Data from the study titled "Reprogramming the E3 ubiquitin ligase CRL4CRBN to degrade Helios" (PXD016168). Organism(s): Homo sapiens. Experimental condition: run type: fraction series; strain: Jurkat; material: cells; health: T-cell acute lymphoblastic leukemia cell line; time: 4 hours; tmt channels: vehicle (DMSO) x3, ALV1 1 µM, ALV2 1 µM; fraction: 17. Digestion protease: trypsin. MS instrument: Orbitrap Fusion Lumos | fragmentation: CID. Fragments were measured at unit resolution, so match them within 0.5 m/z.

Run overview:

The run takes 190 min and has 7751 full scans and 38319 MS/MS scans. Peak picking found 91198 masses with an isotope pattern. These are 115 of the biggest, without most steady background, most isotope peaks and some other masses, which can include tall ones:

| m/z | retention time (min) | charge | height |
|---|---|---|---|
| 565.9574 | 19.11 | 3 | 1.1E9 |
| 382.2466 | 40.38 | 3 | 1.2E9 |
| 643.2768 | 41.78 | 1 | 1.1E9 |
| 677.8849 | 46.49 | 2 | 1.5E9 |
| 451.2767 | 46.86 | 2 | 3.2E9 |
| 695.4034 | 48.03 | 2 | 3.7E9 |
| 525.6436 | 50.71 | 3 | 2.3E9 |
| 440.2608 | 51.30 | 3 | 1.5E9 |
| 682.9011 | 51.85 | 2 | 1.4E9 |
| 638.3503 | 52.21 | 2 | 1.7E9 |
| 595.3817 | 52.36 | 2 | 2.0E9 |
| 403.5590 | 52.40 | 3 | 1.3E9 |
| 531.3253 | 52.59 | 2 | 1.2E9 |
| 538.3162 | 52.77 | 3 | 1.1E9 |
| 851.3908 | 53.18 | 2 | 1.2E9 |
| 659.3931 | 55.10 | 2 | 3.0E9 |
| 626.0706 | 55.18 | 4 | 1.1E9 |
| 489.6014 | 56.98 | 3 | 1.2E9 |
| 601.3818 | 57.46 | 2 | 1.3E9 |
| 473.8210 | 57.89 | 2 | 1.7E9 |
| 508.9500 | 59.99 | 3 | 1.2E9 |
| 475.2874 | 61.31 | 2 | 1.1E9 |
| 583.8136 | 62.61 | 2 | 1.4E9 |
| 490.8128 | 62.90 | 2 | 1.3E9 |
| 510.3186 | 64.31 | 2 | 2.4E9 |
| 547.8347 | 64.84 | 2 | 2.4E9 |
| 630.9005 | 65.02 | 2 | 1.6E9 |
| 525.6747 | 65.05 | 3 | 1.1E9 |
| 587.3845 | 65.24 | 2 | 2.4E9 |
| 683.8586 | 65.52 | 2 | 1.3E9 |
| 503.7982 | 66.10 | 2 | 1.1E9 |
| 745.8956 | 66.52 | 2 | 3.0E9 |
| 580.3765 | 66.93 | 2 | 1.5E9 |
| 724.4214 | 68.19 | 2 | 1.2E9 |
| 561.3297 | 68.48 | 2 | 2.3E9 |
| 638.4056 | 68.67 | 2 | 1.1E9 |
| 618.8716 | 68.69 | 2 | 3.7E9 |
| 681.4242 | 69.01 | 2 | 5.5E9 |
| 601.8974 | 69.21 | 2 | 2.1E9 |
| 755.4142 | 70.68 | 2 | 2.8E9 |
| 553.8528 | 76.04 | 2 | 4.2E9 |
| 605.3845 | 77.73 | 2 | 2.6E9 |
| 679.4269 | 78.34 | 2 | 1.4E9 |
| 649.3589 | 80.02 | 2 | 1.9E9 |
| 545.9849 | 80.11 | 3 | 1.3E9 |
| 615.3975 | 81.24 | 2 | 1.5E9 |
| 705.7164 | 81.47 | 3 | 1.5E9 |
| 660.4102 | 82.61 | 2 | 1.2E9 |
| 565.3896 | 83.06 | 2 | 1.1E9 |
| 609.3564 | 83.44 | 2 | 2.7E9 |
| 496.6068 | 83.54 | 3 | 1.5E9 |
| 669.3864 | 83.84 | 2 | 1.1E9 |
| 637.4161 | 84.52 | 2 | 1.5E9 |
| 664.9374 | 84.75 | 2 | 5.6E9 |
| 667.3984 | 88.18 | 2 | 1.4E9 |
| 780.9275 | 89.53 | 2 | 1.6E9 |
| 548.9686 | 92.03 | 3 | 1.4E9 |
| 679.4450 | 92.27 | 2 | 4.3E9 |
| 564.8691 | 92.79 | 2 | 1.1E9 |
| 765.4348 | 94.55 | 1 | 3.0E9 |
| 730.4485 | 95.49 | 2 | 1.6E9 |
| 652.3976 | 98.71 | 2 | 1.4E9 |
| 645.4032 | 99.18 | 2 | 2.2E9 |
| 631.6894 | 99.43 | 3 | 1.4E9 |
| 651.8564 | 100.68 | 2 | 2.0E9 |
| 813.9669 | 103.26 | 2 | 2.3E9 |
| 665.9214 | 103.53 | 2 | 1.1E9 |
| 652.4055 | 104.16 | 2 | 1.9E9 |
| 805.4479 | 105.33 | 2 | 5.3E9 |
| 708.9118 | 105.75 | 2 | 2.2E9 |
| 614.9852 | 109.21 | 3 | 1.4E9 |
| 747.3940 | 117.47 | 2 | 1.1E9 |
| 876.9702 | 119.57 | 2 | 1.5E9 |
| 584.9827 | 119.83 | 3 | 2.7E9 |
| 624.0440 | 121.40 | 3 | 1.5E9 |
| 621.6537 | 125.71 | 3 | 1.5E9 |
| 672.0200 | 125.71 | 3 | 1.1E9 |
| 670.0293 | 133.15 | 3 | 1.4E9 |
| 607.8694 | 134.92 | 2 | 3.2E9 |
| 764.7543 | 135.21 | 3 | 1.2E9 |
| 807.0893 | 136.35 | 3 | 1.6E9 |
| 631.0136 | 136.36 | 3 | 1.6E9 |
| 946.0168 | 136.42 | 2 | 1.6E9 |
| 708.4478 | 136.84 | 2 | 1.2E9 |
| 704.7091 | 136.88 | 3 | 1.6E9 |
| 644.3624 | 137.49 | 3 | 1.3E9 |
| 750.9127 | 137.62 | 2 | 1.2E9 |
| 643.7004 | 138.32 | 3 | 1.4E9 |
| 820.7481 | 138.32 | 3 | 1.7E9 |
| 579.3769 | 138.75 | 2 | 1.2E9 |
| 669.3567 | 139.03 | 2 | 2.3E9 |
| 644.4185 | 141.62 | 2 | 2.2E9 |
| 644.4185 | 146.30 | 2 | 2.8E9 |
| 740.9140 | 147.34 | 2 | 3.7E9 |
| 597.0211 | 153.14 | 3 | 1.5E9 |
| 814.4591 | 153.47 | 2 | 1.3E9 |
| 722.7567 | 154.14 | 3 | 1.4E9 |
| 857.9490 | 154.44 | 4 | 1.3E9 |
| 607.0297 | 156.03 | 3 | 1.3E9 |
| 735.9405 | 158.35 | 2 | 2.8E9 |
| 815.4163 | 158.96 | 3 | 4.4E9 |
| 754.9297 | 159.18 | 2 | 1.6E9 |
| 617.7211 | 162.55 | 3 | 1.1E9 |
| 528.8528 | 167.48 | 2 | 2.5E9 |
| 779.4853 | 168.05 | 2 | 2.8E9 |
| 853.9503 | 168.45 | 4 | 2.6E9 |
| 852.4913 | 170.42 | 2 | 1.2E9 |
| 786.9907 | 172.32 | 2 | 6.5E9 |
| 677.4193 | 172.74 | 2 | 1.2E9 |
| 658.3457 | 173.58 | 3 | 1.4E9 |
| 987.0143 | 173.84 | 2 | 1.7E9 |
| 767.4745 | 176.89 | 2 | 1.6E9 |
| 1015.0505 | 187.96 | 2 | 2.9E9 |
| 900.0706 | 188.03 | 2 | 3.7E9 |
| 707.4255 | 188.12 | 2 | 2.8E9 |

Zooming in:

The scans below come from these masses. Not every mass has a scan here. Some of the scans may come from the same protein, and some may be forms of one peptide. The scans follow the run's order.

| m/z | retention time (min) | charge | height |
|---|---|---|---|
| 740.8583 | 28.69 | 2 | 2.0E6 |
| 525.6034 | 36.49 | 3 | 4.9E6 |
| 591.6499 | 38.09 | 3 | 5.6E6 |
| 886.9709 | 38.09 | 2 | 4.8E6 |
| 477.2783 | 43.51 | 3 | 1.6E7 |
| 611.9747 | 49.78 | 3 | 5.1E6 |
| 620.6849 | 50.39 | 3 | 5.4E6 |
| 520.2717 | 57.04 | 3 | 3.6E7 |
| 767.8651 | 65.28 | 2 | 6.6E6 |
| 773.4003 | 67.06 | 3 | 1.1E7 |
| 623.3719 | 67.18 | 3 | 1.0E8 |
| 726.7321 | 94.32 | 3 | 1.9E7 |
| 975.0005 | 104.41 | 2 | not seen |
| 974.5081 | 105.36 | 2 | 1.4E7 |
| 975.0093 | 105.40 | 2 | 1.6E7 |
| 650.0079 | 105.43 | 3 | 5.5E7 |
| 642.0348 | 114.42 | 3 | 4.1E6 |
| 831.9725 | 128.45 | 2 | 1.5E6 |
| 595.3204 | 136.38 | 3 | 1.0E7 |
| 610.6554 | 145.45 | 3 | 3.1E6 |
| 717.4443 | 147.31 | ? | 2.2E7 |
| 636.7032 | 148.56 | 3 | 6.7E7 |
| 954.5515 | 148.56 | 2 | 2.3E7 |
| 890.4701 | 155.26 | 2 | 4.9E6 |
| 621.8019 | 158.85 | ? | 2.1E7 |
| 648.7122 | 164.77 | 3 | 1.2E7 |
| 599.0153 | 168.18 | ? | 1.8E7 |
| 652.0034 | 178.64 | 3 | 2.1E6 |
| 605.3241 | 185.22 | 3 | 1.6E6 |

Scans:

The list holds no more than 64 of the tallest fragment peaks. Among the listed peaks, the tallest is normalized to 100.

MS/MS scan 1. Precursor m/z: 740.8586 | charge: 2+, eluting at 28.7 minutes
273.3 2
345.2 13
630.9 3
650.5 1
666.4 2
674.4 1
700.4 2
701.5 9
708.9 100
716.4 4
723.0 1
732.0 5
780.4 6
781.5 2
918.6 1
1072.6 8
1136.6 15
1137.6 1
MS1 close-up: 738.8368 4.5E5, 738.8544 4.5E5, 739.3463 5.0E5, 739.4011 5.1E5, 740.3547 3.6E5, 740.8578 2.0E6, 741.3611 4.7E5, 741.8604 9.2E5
Annotation: 780.4 (y6), 1136.6 (y9 +LQD), 345.2 (b1 +(+229.16)-N(+0.98)), 701.5 (b4 +LQD), 732.0 (precursor-H2O++), 781.5 (y6 iso1), 1137.6 (y9 iso1)
Top hit: (+229.16)-N(+0.98)LQDAM(+15.99)QVC(+57.02)R
Certainty: 45%
Protein: T-complex protein 1 subunit gamma (CCT3, P49368), if the peptide is right

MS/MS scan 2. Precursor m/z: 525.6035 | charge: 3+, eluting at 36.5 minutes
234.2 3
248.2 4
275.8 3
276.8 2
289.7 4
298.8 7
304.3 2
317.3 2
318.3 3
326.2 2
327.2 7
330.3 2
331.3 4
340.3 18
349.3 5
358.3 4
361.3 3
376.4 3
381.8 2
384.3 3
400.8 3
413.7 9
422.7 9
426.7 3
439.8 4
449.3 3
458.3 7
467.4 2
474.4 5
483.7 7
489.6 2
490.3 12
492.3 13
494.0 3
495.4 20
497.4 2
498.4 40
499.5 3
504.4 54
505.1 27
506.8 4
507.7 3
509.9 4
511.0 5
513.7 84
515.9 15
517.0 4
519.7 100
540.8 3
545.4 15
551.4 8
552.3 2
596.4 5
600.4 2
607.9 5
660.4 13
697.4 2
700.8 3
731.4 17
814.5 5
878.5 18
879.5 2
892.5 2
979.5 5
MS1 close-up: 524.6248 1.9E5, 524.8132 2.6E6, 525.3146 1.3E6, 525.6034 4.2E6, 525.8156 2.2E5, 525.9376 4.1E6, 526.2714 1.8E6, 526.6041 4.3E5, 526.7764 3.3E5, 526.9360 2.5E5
Annotation: 361.3 (y2 +WR), 474.4 (y3 +L), 545.4 (y4 +A), 660.4 (y5 +D), 731.4 (y6 +A), 878.5 (y7 +M(+15.99)), 439.8 (y7++), 979.5 (y8 +T), 490.3 (y8++), 540.8 (y9++ +T), 358.3 (b2 +(+229.16)-GA), 495.4 (b3 +H), 248.2 (b3++), 596.4 (b4 +T), 298.8 (b4++), 697.4 (b5 +T), 349.3 (b5++), 422.7 (b6++ +M(+15.99)), 458.3 (b7++ +A), 515.9 (b8++ +D), 551.4 (b9++ +A), 607.9 (b10++ +L), 340.3 (b2-H2O), 413.7 (b6-H2O++), 519.7 (precursor-H2O+++), 879.5 (y7 iso1)
Top hit: (+229.16)-GAHTTM(+15.99)ADALWR
Certainty: 99%
Protein: Protein polybromo-1 (PBRM1, Q86U86)

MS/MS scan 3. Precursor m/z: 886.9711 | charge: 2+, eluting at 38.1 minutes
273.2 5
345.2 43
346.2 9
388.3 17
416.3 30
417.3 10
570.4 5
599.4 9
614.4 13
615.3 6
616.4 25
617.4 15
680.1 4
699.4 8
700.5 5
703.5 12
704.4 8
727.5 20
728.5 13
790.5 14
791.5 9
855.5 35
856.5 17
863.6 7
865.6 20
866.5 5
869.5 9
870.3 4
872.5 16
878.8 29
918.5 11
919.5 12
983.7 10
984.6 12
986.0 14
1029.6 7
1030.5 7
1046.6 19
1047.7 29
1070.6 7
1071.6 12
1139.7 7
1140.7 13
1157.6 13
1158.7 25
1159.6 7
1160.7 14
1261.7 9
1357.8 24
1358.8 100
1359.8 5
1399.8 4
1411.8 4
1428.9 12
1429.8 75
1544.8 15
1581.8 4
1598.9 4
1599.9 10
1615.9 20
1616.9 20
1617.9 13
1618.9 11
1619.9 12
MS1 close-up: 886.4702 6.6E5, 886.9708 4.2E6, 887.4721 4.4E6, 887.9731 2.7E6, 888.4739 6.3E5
Annotation: 616.4 (y6), 703.5 (y7 +S), 790.5 (y8 +S), 918.5 (y9 +Q), 1046.6 (y10 +Q), 1357.8 (y13 +PTI), 1428.9 (y14 +A), 345.2 (b1 +(+229.16)-D), 416.3 (b2 +A), 614.4 (b4 +PT), 727.5 (b5 +I), 855.5 (b6 +Q), 983.7 (b7 +Q), 1070.6 (b8 +S), 1157.6 (b9 +S), 1598.9 (b14), 599.4 (y6-NH3), 1029.6 (y10-NH3), 1411.8 (y14-NH3), 1139.7 (b9-H2O), 1140.7 (b9-NH3), 1581.8 (b14-NH3), 388.3 (a2), 699.4 (a5), 417.3 (b2 iso1), 615.3 (b4 iso1), 856.5 (b6 iso1)
Top hit: (+229.16)-DAPTIQQSSPGSSLR
Certainty: 99%
Protein: Sialidase-3 (NEU3, Q9UQ49)

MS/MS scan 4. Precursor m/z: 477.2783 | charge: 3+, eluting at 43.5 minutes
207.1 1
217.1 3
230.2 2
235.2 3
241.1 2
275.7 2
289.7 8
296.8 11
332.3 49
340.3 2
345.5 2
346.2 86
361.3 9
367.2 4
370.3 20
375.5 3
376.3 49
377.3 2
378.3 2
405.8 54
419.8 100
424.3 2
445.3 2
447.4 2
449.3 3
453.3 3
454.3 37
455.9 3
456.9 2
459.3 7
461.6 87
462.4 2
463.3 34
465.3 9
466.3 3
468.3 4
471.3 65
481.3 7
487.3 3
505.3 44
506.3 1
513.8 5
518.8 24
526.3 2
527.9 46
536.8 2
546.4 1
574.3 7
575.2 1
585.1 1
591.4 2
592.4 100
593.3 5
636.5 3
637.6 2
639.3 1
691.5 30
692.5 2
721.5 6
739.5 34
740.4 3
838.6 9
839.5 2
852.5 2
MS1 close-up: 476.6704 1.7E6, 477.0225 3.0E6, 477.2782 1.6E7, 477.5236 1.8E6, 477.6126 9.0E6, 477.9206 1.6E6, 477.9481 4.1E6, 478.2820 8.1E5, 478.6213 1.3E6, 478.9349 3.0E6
Annotation: 376.3 (y1 +K(+229.16)), 505.3 (y2 +E), 592.4 (y3 +S), 296.8 (y3++), 739.5 (y4 +F), 370.3 (y4++), 367.2 (b1 +(+229.16)-H), 424.3 (b2 +G), 481.3 (b3 +G), 241.1 (b3++), 289.7 (b4++ +P), 691.5 (b5 +L), 346.2 (b5++), 838.6 (b6 +F), 419.8 (b6++), 527.9 (b8++ +SE), 487.3 (y2-H2O), 574.3 (y3-H2O), 721.5 (y4-H2O), 361.3 (y4-H2O++), 454.3 (b7-H2O++), 518.8 (b8-H2O++), 453.3 (a3), 463.3 (b7++ or b3-H2O), 471.3 (precursor-H2O+++), 377.3 (y1 iso1), 506.3 (y2 iso1), 575.2 (y3-H2O iso1), 593.3 (y3 iso1), 692.5 (b5 iso1), 740.4 (y4 iso1), 839.5 (b6 iso1)
Top hit: (+229.16)-HGGPLFSEK(+229.16)
Certainty: 99%
Protein: Ras-related protein Rab-43 (RAB43, Q86YS6)

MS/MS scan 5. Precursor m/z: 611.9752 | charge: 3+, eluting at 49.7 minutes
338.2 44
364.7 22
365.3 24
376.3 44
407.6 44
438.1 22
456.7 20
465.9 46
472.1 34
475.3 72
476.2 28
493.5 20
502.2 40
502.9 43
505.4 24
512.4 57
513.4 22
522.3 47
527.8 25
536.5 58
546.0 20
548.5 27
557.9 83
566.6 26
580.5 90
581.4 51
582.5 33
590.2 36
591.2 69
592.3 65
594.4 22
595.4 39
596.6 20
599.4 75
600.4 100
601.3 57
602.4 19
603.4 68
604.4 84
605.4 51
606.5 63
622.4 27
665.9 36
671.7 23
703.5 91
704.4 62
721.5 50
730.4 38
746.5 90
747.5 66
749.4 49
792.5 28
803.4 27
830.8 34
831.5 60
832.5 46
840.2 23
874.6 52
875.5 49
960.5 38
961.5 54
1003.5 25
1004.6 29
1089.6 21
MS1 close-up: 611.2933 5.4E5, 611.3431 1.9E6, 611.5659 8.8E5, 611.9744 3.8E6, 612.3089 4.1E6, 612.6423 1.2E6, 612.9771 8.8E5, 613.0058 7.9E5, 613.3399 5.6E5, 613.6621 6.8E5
Annotation: 338.2 (y2 +YR), 475.3 (y3 +H), 604.4 (y4 +E), 703.5 (y5 +V), 831.5 (y6 +Q), 960.5 (y7 +E), 512.4 (b3 +(+229.16)-PGQ), 599.4 (b4 +S), 746.5 (b5 +F), 874.6 (b6 +Q), 438.1 (b6++), 1003.5 (b7 +E), 502.2 (b7++), 566.6 (b8++ +Q), 830.8 (b12++), 493.5 (b7-H2O++), 671.7 (b10-H2O++), 476.2 (y3 iso1), 513.4 (b3 iso1)
Top hit: (+229.16)-PGQSFQEQVEHYR
Certainty: 99%
Protein: U2 snRNP-associated SURP motif-containing protein (U2SURP, O15042)

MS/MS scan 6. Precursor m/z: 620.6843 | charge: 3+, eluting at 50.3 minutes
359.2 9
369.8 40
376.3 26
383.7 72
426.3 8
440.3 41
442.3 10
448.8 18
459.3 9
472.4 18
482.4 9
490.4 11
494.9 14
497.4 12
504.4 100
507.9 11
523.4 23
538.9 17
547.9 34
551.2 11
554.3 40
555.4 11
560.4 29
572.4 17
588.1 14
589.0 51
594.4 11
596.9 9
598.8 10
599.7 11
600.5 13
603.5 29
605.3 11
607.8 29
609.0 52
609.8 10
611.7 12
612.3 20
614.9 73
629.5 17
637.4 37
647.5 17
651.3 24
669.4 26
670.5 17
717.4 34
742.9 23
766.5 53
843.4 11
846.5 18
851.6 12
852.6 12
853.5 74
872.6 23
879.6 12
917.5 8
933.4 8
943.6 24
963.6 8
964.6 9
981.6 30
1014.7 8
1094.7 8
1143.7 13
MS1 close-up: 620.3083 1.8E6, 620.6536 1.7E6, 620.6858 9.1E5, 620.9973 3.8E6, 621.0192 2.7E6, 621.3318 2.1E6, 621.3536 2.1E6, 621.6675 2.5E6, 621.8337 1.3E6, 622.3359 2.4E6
Annotation: 376.3 (y1 +K(+229.16)), 523.4 (y2 +F), 637.4 (y3 +N), 853.5 (y5 +SE), 981.6 (y6 +Q), 572.4 (b3 +(+229.16)-TIQ), 629.5 (b4 +G), 879.6 (b6 +HL), 440.3 (b6++), 504.4 (b7++ +Q), 669.4 (b10++ +SEN), 742.9 (b11++ +F), 359.2 (y1-NH3), 426.3 (b2-H2O), 603.5 (b9-H2O++), 383.7 (b5++ or y4++), 538.9 (b8-H2O++ or y7-H2O++), 547.9 (y7++ or b8++), 612.3 (b9++ or b4-NH3), 766.5 (y4 or b5), 614.9 (precursor-H2O+++)
Top hit: (+229.16)-TIQGHLQSENFK(+229.16)
Certainty: 99%
Protein: U2 snRNP-associated SURP motif-containing protein (U2SURP, O15042)

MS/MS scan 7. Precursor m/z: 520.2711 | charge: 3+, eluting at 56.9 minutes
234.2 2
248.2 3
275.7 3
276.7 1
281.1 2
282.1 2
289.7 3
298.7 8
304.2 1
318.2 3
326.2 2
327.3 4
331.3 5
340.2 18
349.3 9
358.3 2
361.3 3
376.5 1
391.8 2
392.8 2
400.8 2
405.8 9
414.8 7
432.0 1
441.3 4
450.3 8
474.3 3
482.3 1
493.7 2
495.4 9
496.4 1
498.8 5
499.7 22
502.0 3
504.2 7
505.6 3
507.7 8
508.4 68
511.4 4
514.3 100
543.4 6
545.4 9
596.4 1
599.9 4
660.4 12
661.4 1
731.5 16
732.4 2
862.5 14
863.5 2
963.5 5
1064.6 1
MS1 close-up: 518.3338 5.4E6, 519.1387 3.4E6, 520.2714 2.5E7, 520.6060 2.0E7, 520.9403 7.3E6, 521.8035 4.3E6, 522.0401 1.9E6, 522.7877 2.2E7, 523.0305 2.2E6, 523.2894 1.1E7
Against scan 2, the neutral mass is about 16.00 Da lighter. Recurring here: that scan's b3++, b4++, b5++, y2, y3, y4, y5 and y6. Shifted by that mass, divided by the ion's charge: scan 2's b6++ to 414.8, b7++ to 450.3, b8++ to 507.7, b9++ to 543.4, b10++ to 599.9.
Annotation: 361.3 (y2 +WR), 474.3 (y3 +L), 545.4 (y4 +A), 660.4 (y5 +D), 731.5 (y6 +A), 862.5 (y7 +M), 963.5 (y8 +T), 1064.6 (y9 +T), 358.3 (b2 +(+229.16)-GA), 495.4 (b3 +H), 248.2 (b3++), 298.7 (b4++ +T), 349.3 (b5++ +T), 414.8 (b6++ +M), 450.3 (b7++ +A), 507.7 (b8++ +D), 543.4 (b9++ +A), 599.9 (b10++ +L), 340.2 (b2-H2O), 405.8 (b6-H2O++), 441.3 (b7-H2O++), 498.8 (b8-H2O++), 514.3 (precursor-H2O+++), 496.4 (b3 iso1), 661.4 (y5 iso1), 732.4 (y6 iso1), 863.5 (y7 iso1)
Top hit: (+229.16)-GAHTTMADALWR
Certainty: 99%
Protein: Protein polybromo-1 (PBRM1, Q86U86)

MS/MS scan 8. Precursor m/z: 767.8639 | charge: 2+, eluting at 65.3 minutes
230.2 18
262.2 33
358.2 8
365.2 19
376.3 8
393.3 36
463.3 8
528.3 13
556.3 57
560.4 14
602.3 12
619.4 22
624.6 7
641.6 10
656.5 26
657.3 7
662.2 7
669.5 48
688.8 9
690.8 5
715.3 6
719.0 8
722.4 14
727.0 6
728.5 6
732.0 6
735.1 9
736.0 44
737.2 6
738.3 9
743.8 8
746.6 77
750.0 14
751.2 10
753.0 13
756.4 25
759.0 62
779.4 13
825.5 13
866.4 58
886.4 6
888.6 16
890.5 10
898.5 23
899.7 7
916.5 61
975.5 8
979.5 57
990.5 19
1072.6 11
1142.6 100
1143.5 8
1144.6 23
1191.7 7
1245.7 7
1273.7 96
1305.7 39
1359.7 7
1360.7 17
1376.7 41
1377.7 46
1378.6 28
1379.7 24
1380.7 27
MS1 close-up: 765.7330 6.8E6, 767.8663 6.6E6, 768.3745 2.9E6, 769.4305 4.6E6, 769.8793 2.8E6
Annotation: 262.2 (y2 +SR), 619.4 (y5 +PME), 779.4 (y6 +C(+57.02)), 866.4 (y7 +S), 979.5 (y8 +L), 1142.6 (y9 +Y), 393.3 (b1 +(+229.16)-Y), 556.3 (b2 +Y), 669.5 (b3 +L), 756.4 (b4 +S), 916.5 (b5 +C(+57.02)), 1144.6 (b7 +PM), 1273.7 (b8 +E), 1360.7 (b9 +S), 602.3 (y5-NH3), 738.3 (b4-H2O), 898.5 (b5-H2O), 365.2 (a1), 528.3 (a2), 641.6 (a3), 728.5 (a4), 1245.7 (a8), 759.0 (precursor-H2O++), 899.7 (b5-H2O iso1), 1143.5 (y9 iso1)
Top hit: (+229.16)-YYLSC(+57.02)PMESR
Certainty: 99%
Protein: Semaphorin-7A (SEMA7A, O75326)

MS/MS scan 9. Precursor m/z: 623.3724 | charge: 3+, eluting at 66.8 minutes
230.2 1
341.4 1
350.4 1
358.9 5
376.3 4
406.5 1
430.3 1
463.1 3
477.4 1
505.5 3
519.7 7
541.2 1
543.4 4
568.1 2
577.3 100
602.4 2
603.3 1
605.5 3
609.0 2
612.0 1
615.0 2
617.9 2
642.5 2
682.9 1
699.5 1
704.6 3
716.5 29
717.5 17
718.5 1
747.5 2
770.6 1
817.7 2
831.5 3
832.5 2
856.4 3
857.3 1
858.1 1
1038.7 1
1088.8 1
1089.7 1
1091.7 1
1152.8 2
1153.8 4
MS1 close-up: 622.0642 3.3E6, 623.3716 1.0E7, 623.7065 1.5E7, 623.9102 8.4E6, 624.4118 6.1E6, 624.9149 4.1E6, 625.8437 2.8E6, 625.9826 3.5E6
Annotation: 376.3 (y1 +K(+229.16)), 505.5 (y2 +E), 716.5 (y4 +PN), 358.9 (y4++), 831.5 (y5 +D), 463.1 (b6++), 519.7 (b7++ +L), 1152.8 (b8 +D), 577.3 (b8++), 602.4 (y3-NH3), 603.3 (y3-NH3 iso1), 717.5 (y4 iso1), 832.5 (y5 iso1)
Top hit: (+229.16)-RPQVTLLDPNEK(+229.16)
Certainty: 85%
Protein: NADH-cytochrome b5 reductase 1 (CYB5R1, Q9UHQ9)

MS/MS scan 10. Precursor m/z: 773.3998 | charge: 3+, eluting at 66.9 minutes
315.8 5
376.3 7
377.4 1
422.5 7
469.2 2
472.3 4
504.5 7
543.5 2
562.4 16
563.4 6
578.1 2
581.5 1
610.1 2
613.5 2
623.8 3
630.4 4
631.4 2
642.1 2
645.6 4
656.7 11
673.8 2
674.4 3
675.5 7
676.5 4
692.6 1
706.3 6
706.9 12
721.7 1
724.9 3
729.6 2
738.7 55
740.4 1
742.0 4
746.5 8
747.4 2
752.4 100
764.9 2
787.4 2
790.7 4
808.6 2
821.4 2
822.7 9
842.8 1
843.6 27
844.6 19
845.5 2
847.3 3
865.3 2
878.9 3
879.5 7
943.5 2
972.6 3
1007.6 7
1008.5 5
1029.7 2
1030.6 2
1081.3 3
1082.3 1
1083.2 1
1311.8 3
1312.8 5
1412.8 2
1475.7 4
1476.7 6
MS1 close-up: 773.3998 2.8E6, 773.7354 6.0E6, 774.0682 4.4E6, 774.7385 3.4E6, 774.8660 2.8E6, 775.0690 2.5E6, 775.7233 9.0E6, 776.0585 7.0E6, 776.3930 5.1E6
Annotation: 376.3 (y1 +K(+229.16)), 562.4 (y2 +W), 675.5 (y3 +L), 746.5 (y4 +A), 843.6 (y5 +P), 422.5 (y5++), 972.6 (y6 +E), 1029.7 (y7 +G), 1311.8 (y11), 656.7 (y11++), 630.4 (b3 +(+229.16)-RED), 315.8 (b3++), 1007.6 (b6 +M(+15.99)TE), 504.5 (b6++), 645.6 (b10++), 1475.7 (b12 +GE), 738.7 (b12++), 822.7 (b14++ +PA), 878.9 (b15++ +L), 377.4 (y1 iso1), 563.4 (y2 iso1), 676.5 (y3 iso1), 747.4 (y4 iso1), 1008.5 (b6 iso1)
Top hit: (+229.16)-REDM(+15.99)TEPGGAGEPALWK(+229.16)
Certainty: 98%
Protein: Tudor and KH domain-containing protein (TDRKH, Q9Y2W6)

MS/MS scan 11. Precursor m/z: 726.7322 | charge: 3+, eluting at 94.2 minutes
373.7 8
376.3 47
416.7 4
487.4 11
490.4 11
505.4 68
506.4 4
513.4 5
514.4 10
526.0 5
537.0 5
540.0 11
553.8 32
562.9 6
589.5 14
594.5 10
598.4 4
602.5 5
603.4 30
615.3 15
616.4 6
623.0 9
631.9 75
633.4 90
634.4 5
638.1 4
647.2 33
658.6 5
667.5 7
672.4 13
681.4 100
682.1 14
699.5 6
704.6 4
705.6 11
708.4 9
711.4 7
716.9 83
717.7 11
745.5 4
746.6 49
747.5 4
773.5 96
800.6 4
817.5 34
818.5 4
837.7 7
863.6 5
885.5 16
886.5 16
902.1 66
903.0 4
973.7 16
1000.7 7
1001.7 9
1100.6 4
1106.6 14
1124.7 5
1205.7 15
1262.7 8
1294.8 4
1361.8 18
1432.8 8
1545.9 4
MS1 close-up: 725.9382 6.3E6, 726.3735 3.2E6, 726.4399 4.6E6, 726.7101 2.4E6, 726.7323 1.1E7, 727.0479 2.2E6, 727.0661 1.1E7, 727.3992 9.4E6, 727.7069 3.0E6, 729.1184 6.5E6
Annotation: 376.3 (y1 +K(+229.16)), 505.4 (y2 +E), 633.4 (y3 +Q), 746.6 (y4 +I), 817.5 (y5 +A), 973.7 (y7 +GV), 537.0 (y8++ +V), 658.6 (y10++ +NE), 863.6 (b5), 1106.6 (b7 +NE), 553.8 (b7++), 1205.7 (b8 +V), 603.4 (b8++), 1262.7 (b9 +G), 631.9 (b9++), 1361.8 (b10 +V), 681.4 (b10++), 1432.8 (b11 +A), 716.9 (b11++), 1545.9 (b12 +I), 773.5 (b12++), 837.7 (b13++ +Q), 902.1 (b14++ +E), 615.3 (y3-H2O), 800.6 (y5-NH3), 602.5 (b3-H2O), 594.5 (b8-H2O++), 623.0 (b9-H2O++), 672.4 (b10-H2O++), 487.4 (y7++ or y2-H2O), 506.4 (y2 iso1), 634.4 (y3 iso1), 747.5 (y4 iso1), 818.5 (y5 iso1)
Top hit: (+229.16)-VYQNENEVGVAIQEK(+229.16)
Certainty: 99%
Protein: Aldo-keto reductase family 1 member B1 (AKR1B1, P15121)

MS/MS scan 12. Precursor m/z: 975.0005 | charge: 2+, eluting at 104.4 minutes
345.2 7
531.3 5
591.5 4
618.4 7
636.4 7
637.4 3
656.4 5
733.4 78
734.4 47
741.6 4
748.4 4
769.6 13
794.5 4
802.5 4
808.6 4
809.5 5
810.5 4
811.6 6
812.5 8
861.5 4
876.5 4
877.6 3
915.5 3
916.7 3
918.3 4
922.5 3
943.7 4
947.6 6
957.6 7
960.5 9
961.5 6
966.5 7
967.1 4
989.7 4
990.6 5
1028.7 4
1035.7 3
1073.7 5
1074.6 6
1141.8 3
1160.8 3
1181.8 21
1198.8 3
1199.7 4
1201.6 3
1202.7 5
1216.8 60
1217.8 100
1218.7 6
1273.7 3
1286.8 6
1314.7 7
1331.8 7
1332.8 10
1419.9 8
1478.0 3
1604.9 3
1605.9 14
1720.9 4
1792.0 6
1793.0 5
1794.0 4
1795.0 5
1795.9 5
Annotation: 748.4 (y7), 876.5 (y8 +Q), 989.7 (y9 +L), 1216.8 (y12 +GAV), 1604.9 (y15 +WSN(+0.98)), 345.2 (b1 +(+229.16)-D), 531.3 (b2 +W), 618.4 (b3 +S), 733.4 (b4 +N(+0.98)), 861.5 (b6 +GA), 960.5 (b7 +V), 1073.7 (b8 +L), 1201.6 (b9 +Q), 1141.8 (y11-H2O), 1198.8 (y12-H2O), 1199.7 (y12-NH3), 1314.7 (y13-NH3), 734.4 (b4 iso1), 961.5 (b7 iso1)
Top hit: (+229.16)-DWSN(+0.98)GAVLQASSQLSR
Certainty: 99%
Protein: Transcriptional repressor p66-alpha (GATAD2A, Q86YP4)

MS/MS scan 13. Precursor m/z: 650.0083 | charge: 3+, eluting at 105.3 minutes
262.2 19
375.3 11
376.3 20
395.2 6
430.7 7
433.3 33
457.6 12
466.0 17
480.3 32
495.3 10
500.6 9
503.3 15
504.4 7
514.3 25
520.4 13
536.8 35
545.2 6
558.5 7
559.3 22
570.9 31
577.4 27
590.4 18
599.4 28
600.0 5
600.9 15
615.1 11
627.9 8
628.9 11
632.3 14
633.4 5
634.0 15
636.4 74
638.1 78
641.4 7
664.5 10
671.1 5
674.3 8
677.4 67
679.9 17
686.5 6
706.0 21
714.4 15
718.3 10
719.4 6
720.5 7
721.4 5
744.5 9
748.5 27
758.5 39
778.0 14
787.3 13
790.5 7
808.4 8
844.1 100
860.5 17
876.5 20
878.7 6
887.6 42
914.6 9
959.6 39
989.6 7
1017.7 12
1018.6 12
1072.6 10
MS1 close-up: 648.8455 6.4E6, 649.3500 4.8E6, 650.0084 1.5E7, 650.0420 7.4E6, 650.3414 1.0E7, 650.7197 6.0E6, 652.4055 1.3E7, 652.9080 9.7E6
Relative to scan 12, the neutral mass is about 0.98 Da lighter. The peaks in common include that scan's y7, y8 and y9.
Annotation: 262.2 (y2 +SR), 375.3 (y3 +L), 503.3 (y4 +Q), 590.4 (y5 +S), 677.4 (y6 +S), 748.5 (y7 +A), 876.5 (y8 +Q), 989.6 (y9 +L), 495.3 (y9++), 860.5 (b6), 959.6 (b7 +V), 480.3 (b7++), 1072.6 (b8 +L), 536.8 (b8++), 600.9 (b9++ +Q), 636.4 (b10++ +A), 679.9 (b11++ +S), 787.3 (b13++ +SQ), 844.1 (b14++ +L), 887.6 (b15++ +S), 600.0 (y12-H2O++), 671.1 (b11-H2O++), 878.7 (b15-H2O++), 714.4 (b4-H2O or b12-H2O++)
Top hit: (+229.16)-DWSNGAVLQASSQLSR
Certainty: 99%
Protein: Transcriptional repressor p66-alpha (GATAD2A, Q86YP4)

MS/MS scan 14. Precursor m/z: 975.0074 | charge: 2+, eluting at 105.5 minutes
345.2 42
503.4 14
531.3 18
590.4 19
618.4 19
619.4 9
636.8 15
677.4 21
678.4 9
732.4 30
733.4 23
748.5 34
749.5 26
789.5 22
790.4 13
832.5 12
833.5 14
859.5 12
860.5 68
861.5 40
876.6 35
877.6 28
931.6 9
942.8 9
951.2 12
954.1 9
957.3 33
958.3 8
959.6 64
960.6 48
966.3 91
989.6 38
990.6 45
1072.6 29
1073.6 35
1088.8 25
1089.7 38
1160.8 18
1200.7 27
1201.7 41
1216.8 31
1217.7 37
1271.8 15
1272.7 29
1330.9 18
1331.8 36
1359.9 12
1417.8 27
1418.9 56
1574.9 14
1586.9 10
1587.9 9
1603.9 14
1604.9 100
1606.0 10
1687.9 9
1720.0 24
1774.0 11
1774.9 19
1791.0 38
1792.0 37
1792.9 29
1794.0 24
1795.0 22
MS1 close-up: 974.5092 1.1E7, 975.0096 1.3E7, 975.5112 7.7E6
Same precursor as scan 12. Shared peaks include that scan's b4, b8, b9, y7, y8, y9, y12 and y15.
Annotation: 677.4 (y6), 748.5 (y7 +A), 876.6 (y8 +Q), 989.6 (y9 +L), 1088.8 (y10 +V), 1216.8 (y12 +GA), 1331.8 (y13 +N(+0.98)), 1418.9 (y14 +S), 1604.9 (y15 +W), 345.2 (b1 +(+229.16)-D), 531.3 (b2 +W), 618.4 (b3 +S), 733.4 (b4 +N(+0.98)), 1073.6 (b8), 1201.7 (b9 +Q), 1272.7 (b10 +A), 1359.9 (b11 +S), 1574.9 (b13 +SQ), 1687.9 (b14 +L), 1774.9 (b15 +S), 859.5 (y8-NH3), 1586.9 (y15-H2O), 833.5 (a6), 503.4 (y4 or a2), 590.4 (y5 or a3), 966.3 (precursor-H2O++), 619.4 (b3 iso1), 678.4 (y6 iso1), 1606.0 (y15 iso1)
Top hit: (+229.16)-DWSN(+0.98)GAVLQASSQLSR
Certainty: 55%
Alternatives: (+229.16)-DWSNGAVLQ(+0.98)ASSQLSR [35%]
Protein: Transcriptional repressor p66-alpha (GATAD2A, Q86YP4)

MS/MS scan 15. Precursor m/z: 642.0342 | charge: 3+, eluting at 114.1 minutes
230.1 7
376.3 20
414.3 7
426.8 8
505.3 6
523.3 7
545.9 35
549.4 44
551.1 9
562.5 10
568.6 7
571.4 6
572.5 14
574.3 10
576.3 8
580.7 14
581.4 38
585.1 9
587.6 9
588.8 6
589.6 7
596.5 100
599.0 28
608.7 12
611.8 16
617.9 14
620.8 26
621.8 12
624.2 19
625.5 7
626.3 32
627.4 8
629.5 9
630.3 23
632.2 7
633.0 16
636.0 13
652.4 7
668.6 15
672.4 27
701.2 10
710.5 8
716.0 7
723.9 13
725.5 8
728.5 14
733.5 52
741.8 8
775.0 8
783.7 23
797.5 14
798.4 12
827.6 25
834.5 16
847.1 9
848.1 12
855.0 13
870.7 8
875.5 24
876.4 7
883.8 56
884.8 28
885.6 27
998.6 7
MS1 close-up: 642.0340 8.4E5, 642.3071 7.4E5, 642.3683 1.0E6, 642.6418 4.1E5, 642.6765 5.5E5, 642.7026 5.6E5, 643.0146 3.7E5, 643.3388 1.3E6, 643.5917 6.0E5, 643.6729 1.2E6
Annotation: 581.4 (y5), 728.5 (y6 +M(+15.99)), 827.6 (y7 +V), 414.3 (y7++), 571.4 (y10++ +SQV), 783.7 (b6), 870.7 (b7 +S), 998.6 (b8 +Q), 549.4 (b9++ +V), 599.0 (b10++ +V), 672.4 (b11++ +M(+15.99)), 875.5 (b15++), 710.5 (y6-H2O)
Top hit: (+229.16)-LGPQASSQVVM(+15.99)PPLVR
Certainty: 90%
Protein: Transcriptional repressor p66-alpha (GATAD2A, Q86YP4)

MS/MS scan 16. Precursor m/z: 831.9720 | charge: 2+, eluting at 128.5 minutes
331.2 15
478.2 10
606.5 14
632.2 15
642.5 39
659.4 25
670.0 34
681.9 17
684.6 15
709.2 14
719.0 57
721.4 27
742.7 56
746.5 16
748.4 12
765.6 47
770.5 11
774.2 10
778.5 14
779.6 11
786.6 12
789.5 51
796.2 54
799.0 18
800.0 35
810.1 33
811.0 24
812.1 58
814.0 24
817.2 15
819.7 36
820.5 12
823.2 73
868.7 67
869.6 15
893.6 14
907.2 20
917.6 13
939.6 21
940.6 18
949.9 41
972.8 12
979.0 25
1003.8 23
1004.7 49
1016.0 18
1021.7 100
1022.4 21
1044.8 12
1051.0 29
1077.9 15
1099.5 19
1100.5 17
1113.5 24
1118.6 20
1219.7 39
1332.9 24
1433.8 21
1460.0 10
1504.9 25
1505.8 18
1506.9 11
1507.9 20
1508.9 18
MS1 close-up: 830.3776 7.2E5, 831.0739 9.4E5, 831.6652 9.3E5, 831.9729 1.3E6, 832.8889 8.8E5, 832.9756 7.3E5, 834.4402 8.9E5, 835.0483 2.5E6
Annotation: 642.5 (y6), 770.5 (y7 +Q), 917.6 (y8 +F), 1004.7 (y9 +S), 1219.7 (y11 +TN), 1332.9 (y12 +L), 331.2 (b1 +(+229.16)-T), 659.4 (b4 +LTN), 746.5 (b5 +S), 893.6 (b6 +F), 1021.7 (b7 +Q), 1118.6 (y10 or b8), 823.2 (precursor-H2O++)
Top hit: (+229.16)-TLTNSFQPSLLGR
Certainty: 99%
Protein: Double-stranded RNA-specific adenosine deaminase (ADAR, P55265)

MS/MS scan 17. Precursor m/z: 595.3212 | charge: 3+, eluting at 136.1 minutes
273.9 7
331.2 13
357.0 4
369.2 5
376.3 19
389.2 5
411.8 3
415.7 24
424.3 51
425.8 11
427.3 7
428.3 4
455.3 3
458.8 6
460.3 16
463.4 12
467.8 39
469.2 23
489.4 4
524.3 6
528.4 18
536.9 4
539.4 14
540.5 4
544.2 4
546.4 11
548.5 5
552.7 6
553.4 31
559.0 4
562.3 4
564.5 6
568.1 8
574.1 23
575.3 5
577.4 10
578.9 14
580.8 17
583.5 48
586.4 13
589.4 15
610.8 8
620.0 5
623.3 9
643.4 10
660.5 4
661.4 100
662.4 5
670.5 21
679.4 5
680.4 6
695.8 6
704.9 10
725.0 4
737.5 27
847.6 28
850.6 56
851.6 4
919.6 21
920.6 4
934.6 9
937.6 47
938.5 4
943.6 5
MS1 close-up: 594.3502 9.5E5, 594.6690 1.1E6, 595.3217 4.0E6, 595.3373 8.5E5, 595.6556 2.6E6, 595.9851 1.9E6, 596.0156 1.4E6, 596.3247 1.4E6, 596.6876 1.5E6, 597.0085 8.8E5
Annotation: nothing assigned
Top hit: unassigned

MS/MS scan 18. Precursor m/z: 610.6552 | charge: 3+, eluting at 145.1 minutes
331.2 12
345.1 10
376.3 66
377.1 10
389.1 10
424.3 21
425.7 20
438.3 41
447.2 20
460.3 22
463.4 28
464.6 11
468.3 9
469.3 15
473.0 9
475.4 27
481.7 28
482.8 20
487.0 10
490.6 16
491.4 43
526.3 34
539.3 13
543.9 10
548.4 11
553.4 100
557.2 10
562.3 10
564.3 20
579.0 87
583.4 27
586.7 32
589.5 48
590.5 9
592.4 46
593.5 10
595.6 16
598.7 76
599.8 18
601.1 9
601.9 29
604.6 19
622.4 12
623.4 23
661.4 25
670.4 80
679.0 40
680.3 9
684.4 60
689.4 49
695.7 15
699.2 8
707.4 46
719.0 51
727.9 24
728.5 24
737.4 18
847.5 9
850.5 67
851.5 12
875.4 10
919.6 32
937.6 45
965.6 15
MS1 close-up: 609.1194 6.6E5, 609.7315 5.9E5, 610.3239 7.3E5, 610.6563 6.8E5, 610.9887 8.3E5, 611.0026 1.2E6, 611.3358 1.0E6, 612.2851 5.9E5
Annotation: 376.3 (y1 +K(+229.16)), 491.4 (y2 +S(+27.99)), 592.4 (y3 +T), 707.4 (y4 +D), 623.4 (b3 +(+229.16)-M(+15.99)FV), 680.3 (b4 +G), 737.4 (b5 +G), 850.5 (b6 +L), 425.7 (b6++), 937.6 (b7 +S), 469.3 (b7++), 562.3 (b8++ +W), 670.4 (b10++ +DT), 553.4 (b8-H2O++), 727.9 (b11++ or y11++), 377.1 (y1 iso1), 593.5 (y3 iso1), 851.5 (b6 iso1)
Top hit: (+229.16)-M(+15.99)FVGGLSWDTS(+27.99)K(+229.16)
Certainty: 70%
Alternatives: (+229.16)-M(+15.99)FVGGLSWDT(+27.99)SK(+229.16) [20%]
These differ only in where the modification sits.
Protein: Isoform 3 of Heterogeneous nuclear ribonucleoprotein A/B (HNRNPAB, Q99729-3) (or a close relative)

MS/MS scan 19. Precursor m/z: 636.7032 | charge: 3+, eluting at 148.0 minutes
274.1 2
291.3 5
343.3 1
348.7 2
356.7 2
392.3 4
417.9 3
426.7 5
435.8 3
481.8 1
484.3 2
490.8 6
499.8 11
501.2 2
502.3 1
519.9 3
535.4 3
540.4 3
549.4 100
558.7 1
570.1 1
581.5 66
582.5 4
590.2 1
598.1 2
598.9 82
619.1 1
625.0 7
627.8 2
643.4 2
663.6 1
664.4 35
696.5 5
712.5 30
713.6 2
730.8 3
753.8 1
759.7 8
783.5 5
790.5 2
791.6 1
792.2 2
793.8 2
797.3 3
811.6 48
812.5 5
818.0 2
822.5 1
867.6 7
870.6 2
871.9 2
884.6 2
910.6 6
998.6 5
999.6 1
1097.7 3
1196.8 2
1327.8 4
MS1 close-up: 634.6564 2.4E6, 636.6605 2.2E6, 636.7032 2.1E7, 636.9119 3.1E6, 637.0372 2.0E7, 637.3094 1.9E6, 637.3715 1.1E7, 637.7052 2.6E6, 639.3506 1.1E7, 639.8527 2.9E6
Compared with scan 15, the neutral mass is about 15.99 Da lighter. Shared peaks include scan 15's b7, b8, b9++, b10++ and y5. Moved by the same mass, divided by the ion's charge: scan 15's b11++ to 664.4, b15++ to 867.6, y6 to 712.5, y7 to 811.6.
Annotation: 484.3 (y4), 581.5 (y5 +P), 291.3 (y5++), 712.5 (y6 +M), 811.6 (y7 +V), 910.6 (y8 +V), 519.9 (y9++ +Q), 343.3 (b1 +(+229.16)-L), 696.5 (b5), 870.6 (b7 +SS), 998.6 (b8 +Q), 499.8 (b8++), 1097.7 (b9 +V), 549.4 (b9++), 1196.8 (b10 +V), 598.9 (b10++), 1327.8 (b11 +M), 664.4 (b11++), 867.6 (b15++), 490.8 (b8-H2O++), 540.4 (b9-H2O++), 582.5 (y5 iso1), 713.6 (y6 iso1), 812.5 (y7 iso1), 999.6 (b8 iso1)
Top hit: (+229.16)-LGPQASSQVVMPPLVR
Certainty: 99%
Protein: Transcriptional repressor p66-alpha (GATAD2A, Q86YP4)

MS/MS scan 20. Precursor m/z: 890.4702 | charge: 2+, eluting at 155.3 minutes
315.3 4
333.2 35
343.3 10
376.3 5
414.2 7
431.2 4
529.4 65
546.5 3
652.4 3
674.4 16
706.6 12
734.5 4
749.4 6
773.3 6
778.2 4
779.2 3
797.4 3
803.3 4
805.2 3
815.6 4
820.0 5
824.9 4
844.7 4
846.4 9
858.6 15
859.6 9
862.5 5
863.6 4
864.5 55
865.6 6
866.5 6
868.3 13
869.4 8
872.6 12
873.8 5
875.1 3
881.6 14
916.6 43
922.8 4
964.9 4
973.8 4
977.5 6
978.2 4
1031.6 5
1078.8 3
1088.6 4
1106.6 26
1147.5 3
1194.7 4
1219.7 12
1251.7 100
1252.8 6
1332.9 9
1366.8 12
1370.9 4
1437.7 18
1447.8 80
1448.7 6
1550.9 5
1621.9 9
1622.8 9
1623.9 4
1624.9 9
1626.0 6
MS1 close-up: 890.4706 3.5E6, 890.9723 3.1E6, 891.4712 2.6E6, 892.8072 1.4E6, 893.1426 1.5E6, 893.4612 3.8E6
Annotation: 333.2 (y3 +GTR), 674.4 (y6 +ILD), 916.6 (y8 +LE), 1031.6 (y9 +D), 1194.7 (y10 +Y), 1251.7 (y11 +G), 1366.8 (y12 +D), 1437.7 (y13 +A), 343.3 (b1 +(+229.16)-L), 529.4 (b3 +AD), 749.4 (b5 +GY), 864.5 (b6 +D), 977.5 (b7 +L), 1106.6 (b8 +E), 1219.7 (b9 +I), 1332.9 (b10 +L), 1447.8 (b11 +D), 431.2 (y4-NH3), 846.4 (b6-H2O), 1088.6 (b8-H2O), 881.6 (precursor-H2O++), 865.6 (b6 iso1), 1252.8 (y11 iso1), 1448.7 (b11 iso1)
Top hit: (+229.16)-LADGYDLEILDGTR
Certainty: 99%
Protein: Double-stranded RNA-specific adenosine deaminase (ADAR, P55265)

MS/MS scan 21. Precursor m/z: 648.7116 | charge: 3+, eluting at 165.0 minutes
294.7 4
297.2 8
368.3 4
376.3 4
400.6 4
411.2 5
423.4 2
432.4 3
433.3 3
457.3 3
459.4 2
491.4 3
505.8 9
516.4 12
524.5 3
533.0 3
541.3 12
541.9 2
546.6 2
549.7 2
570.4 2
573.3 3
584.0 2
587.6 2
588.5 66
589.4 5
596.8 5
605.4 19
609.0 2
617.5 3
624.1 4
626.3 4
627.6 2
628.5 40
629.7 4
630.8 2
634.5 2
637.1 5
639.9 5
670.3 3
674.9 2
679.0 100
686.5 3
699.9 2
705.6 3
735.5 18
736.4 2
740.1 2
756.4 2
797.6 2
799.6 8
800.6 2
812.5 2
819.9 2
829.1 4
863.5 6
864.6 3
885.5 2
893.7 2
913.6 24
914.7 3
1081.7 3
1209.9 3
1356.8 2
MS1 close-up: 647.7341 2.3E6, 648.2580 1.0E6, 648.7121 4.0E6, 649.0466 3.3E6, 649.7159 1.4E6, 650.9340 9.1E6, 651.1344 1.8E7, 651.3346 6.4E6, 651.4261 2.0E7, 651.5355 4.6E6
Annotation: 376.3 (y1 +K(+229.16)), 491.4 (y2 +D), 588.5 (y3 +P), 294.7 (y3++), 735.5 (y4 +F), 368.3 (y4++), 863.5 (y5 +Q), 432.4 (y5++), 516.4 (y7++ +PA), 799.6 (b5), 913.6 (b6 +N), 457.3 (b6++), 505.8 (b7++ +P), 1081.7 (b8 +A), 541.3 (b8++), 1209.9 (b9 +Q), 605.4 (b9++), 1356.8 (b10 +F), 679.0 (b10++), 570.4 (y3-H2O), 589.4 (y3 iso1), 736.4 (y4 iso1), 800.6 (b5 iso1), 864.6 (y5 iso1), 914.7 (b6 iso1)
Top hit: (+229.16)-EITIINPAQFPDK(+229.16)
Certainty: 99%
Protein: Translation factor GUF1, mitochondrial (GUF1, Q8N442)

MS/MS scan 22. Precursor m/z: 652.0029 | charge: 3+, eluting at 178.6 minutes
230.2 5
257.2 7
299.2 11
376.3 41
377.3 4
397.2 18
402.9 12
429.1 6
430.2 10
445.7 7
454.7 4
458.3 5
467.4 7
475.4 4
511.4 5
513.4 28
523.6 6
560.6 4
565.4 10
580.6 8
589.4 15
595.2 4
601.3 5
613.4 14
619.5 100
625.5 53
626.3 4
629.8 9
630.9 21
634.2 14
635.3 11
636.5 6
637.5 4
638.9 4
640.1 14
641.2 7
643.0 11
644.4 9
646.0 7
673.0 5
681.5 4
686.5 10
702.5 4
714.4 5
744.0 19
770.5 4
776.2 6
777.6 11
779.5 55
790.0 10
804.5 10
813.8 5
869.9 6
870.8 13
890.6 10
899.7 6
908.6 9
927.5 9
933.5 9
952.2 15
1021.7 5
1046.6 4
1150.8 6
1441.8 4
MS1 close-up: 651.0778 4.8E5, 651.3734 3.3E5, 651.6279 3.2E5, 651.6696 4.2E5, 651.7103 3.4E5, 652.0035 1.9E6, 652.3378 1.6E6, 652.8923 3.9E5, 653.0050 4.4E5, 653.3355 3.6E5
Annotation: 376.3 (y1 +K(+229.16)), 513.4 (y2 +H), 257.2 (y2++), 644.4 (y3 +M), 804.5 (y4 +C(+57.02)), 402.9 (y4++), 933.5 (y5 +E), 467.4 (y5++), 1046.6 (y6 +L), 580.6 (y7++ +L), 630.9 (y8++ +T), 681.5 (y9++ +T), 779.5 (y11++ +PV), 397.2 (b1 +(+229.16)-S(+79.97)), 908.6 (b6), 1021.7 (b7 +L), 511.4 (b7++), 1150.8 (b8 +E), 1441.8 (b10 +C(+57.02)M), 790.0 (b11++ +H), 770.5 (y11-H2O++), 777.6 (b5-H2O), 890.6 (b6-H2O), 445.7 (b6-H2O++), 565.4 (a3), 619.5 (precursor-H3PO4+++), 377.3 (y1 iso1)
Top hit: (+229.16)-S(+79.97)PVTTLLEC(+57.02)MHK(+229.16)
Certainty: 99%
Protein: Double-stranded RNA-specific adenosine deaminase (ADAR, P55265)

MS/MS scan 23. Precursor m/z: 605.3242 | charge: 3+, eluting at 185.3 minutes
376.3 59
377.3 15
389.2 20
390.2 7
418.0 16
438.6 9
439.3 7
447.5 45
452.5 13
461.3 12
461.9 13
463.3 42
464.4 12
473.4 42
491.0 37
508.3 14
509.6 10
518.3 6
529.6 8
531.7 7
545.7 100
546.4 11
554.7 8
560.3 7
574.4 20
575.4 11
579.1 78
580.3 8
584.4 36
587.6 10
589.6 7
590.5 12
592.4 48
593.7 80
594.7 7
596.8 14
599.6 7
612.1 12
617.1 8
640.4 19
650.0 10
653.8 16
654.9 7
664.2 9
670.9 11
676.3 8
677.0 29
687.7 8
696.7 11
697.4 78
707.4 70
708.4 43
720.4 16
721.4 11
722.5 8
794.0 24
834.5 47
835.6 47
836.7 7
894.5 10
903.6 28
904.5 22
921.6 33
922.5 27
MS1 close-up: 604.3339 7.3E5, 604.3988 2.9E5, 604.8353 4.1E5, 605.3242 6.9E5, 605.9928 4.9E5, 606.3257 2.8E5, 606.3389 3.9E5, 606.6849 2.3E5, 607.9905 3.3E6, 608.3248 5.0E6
Annotation: 376.3 (y1 +K(+229.16)), 463.3 (y2 +S), 592.4 (y3 +T(+27.99)), 707.4 (y4 +D), 447.5 (y5++ +W), 491.0 (y6++ +S), 653.8 (y10++), 508.3 (b2 +(+229.16)-MF), 834.5 (b6), 418.0 (b6++), 921.6 (b7 +S), 461.3 (b7++), 612.1 (b9++ +WD), 903.6 (b7-H2O), 377.3 (y1 iso1), 464.4 (y2 iso1)
Top hit: (+229.16)-MFVGGLSWDT(+27.99)SK(+229.16)
Certainty: 70%
Alternatives: (+229.16)-MFVGGLSWDTS(+27.99)K(+229.16) [20%]
These differ only in where the modification sits.
Protein: Isoform 3 of Heterogeneous nuclear ribonucleoprotein A/B (HNRNPAB, Q99729-3) (or a close relative)

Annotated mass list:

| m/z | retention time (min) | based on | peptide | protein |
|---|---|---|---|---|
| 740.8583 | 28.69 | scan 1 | (+229.16)-N(+0.98)LQDAM(+15.99)QVC(+57.02)R (only a guess) | CCT3, if the peptide is right |
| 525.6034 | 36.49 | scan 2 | (+229.16)-GAHTTM(+15.99)ADALWR | PBRM1 |
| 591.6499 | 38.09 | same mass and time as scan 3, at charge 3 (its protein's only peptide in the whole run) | (+229.16)-DAPTIQQSSPGSSLR | NEU3 (rests on one peptide) |
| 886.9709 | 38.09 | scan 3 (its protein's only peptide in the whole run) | (+229.16)-DAPTIQQSSPGSSLR | NEU3 (rests on one peptide) |
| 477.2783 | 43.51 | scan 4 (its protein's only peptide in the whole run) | (+229.16)-HGGPLFSEK(+229.16) | RAB43 (rests on one peptide) |
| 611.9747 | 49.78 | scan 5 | (+229.16)-PGQSFQEQVEHYR | U2SURP |
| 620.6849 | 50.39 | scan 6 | (+229.16)-TIQGHLQSENFK(+229.16) | U2SURP |
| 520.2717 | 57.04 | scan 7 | (+229.16)-GAHTTMADALWR | PBRM1 |
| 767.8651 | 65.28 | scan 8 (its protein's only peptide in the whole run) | (+229.16)-YYLSC(+57.02)PMESR | SEMA7A (rests on one peptide) |
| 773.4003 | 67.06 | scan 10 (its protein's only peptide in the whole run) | (+229.16)-REDM(+15.99)TEPGGAGEPALWK(+229.16) | TDRKH (rests on one peptide) |
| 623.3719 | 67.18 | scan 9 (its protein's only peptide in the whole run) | (+229.16)-RPQVTLLDPNEK(+229.16) | CYB5R1 (rests on one peptide) |
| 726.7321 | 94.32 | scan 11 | (+229.16)-VYQNENEVGVAIQEK(+229.16) | AKR1B1 |
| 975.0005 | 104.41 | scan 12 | (+229.16)-DWSN(+0.98)GAVLQASSQLSR | GATAD2A |
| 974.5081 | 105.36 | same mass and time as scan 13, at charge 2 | (+229.16)-DWSNGAVLQASSQLSR | GATAD2A |
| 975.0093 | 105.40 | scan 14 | (+229.16)-DWSN(+0.98)GAVLQASSQLSR (uncertain) | GATAD2A |
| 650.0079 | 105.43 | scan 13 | (+229.16)-DWSNGAVLQASSQLSR | GATAD2A |
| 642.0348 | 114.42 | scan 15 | (+229.16)-LGPQASSQVVM(+15.99)PPLVR | GATAD2A |
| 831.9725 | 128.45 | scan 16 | (+229.16)-TLTNSFQPSLLGR | ADAR |
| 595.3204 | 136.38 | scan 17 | unassigned | - |
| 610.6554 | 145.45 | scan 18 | (+229.16)-M(+15.99)FVGGLSWDTS(+27.99)K(+229.16) (site uncertain) | HNRNPAB (or a close relative) |
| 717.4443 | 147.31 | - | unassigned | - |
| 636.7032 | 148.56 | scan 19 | (+229.16)-LGPQASSQVVMPPLVR | GATAD2A |
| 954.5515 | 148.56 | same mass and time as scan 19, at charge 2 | (+229.16)-LGPQASSQVVMPPLVR | GATAD2A |
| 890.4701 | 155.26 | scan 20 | (+229.16)-LADGYDLEILDGTR | ADAR |
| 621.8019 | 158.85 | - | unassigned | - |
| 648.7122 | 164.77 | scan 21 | (+229.16)-EITIINPAQFPDK(+229.16) | GUF1 |
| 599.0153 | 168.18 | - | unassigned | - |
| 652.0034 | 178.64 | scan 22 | (+229.16)-S(+79.97)PVTTLLEC(+57.02)MHK(+229.16) | ADAR |
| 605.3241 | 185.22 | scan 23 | (+229.16)-MFVGGLSWDT(+27.99)SK(+229.16) (site uncertain) | HNRNPAB (or a close relative) |

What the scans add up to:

- Scans 5 and 6: 2 peptides of U2 snRNP-associated SURP motif-containing protein (U2SURP, O15042). These scans cover residues 636-647 and 867-879 of its 1029 residues.
- Scans 12, 13, 14, 15 and 19: 2 peptides of Transcriptional repressor p66-alpha (GATAD2A, Q86YP4). These scans cover residues 234-249 and 517-532 of its 633 residues.
- Scans 16, 20 and 22: 3 peptides of Double-stranded RNA-specific adenosine deaminase (ADAR, P55265). These scans cover residues 614-625, 854-866 and 1130-1143 of its 1226 residues.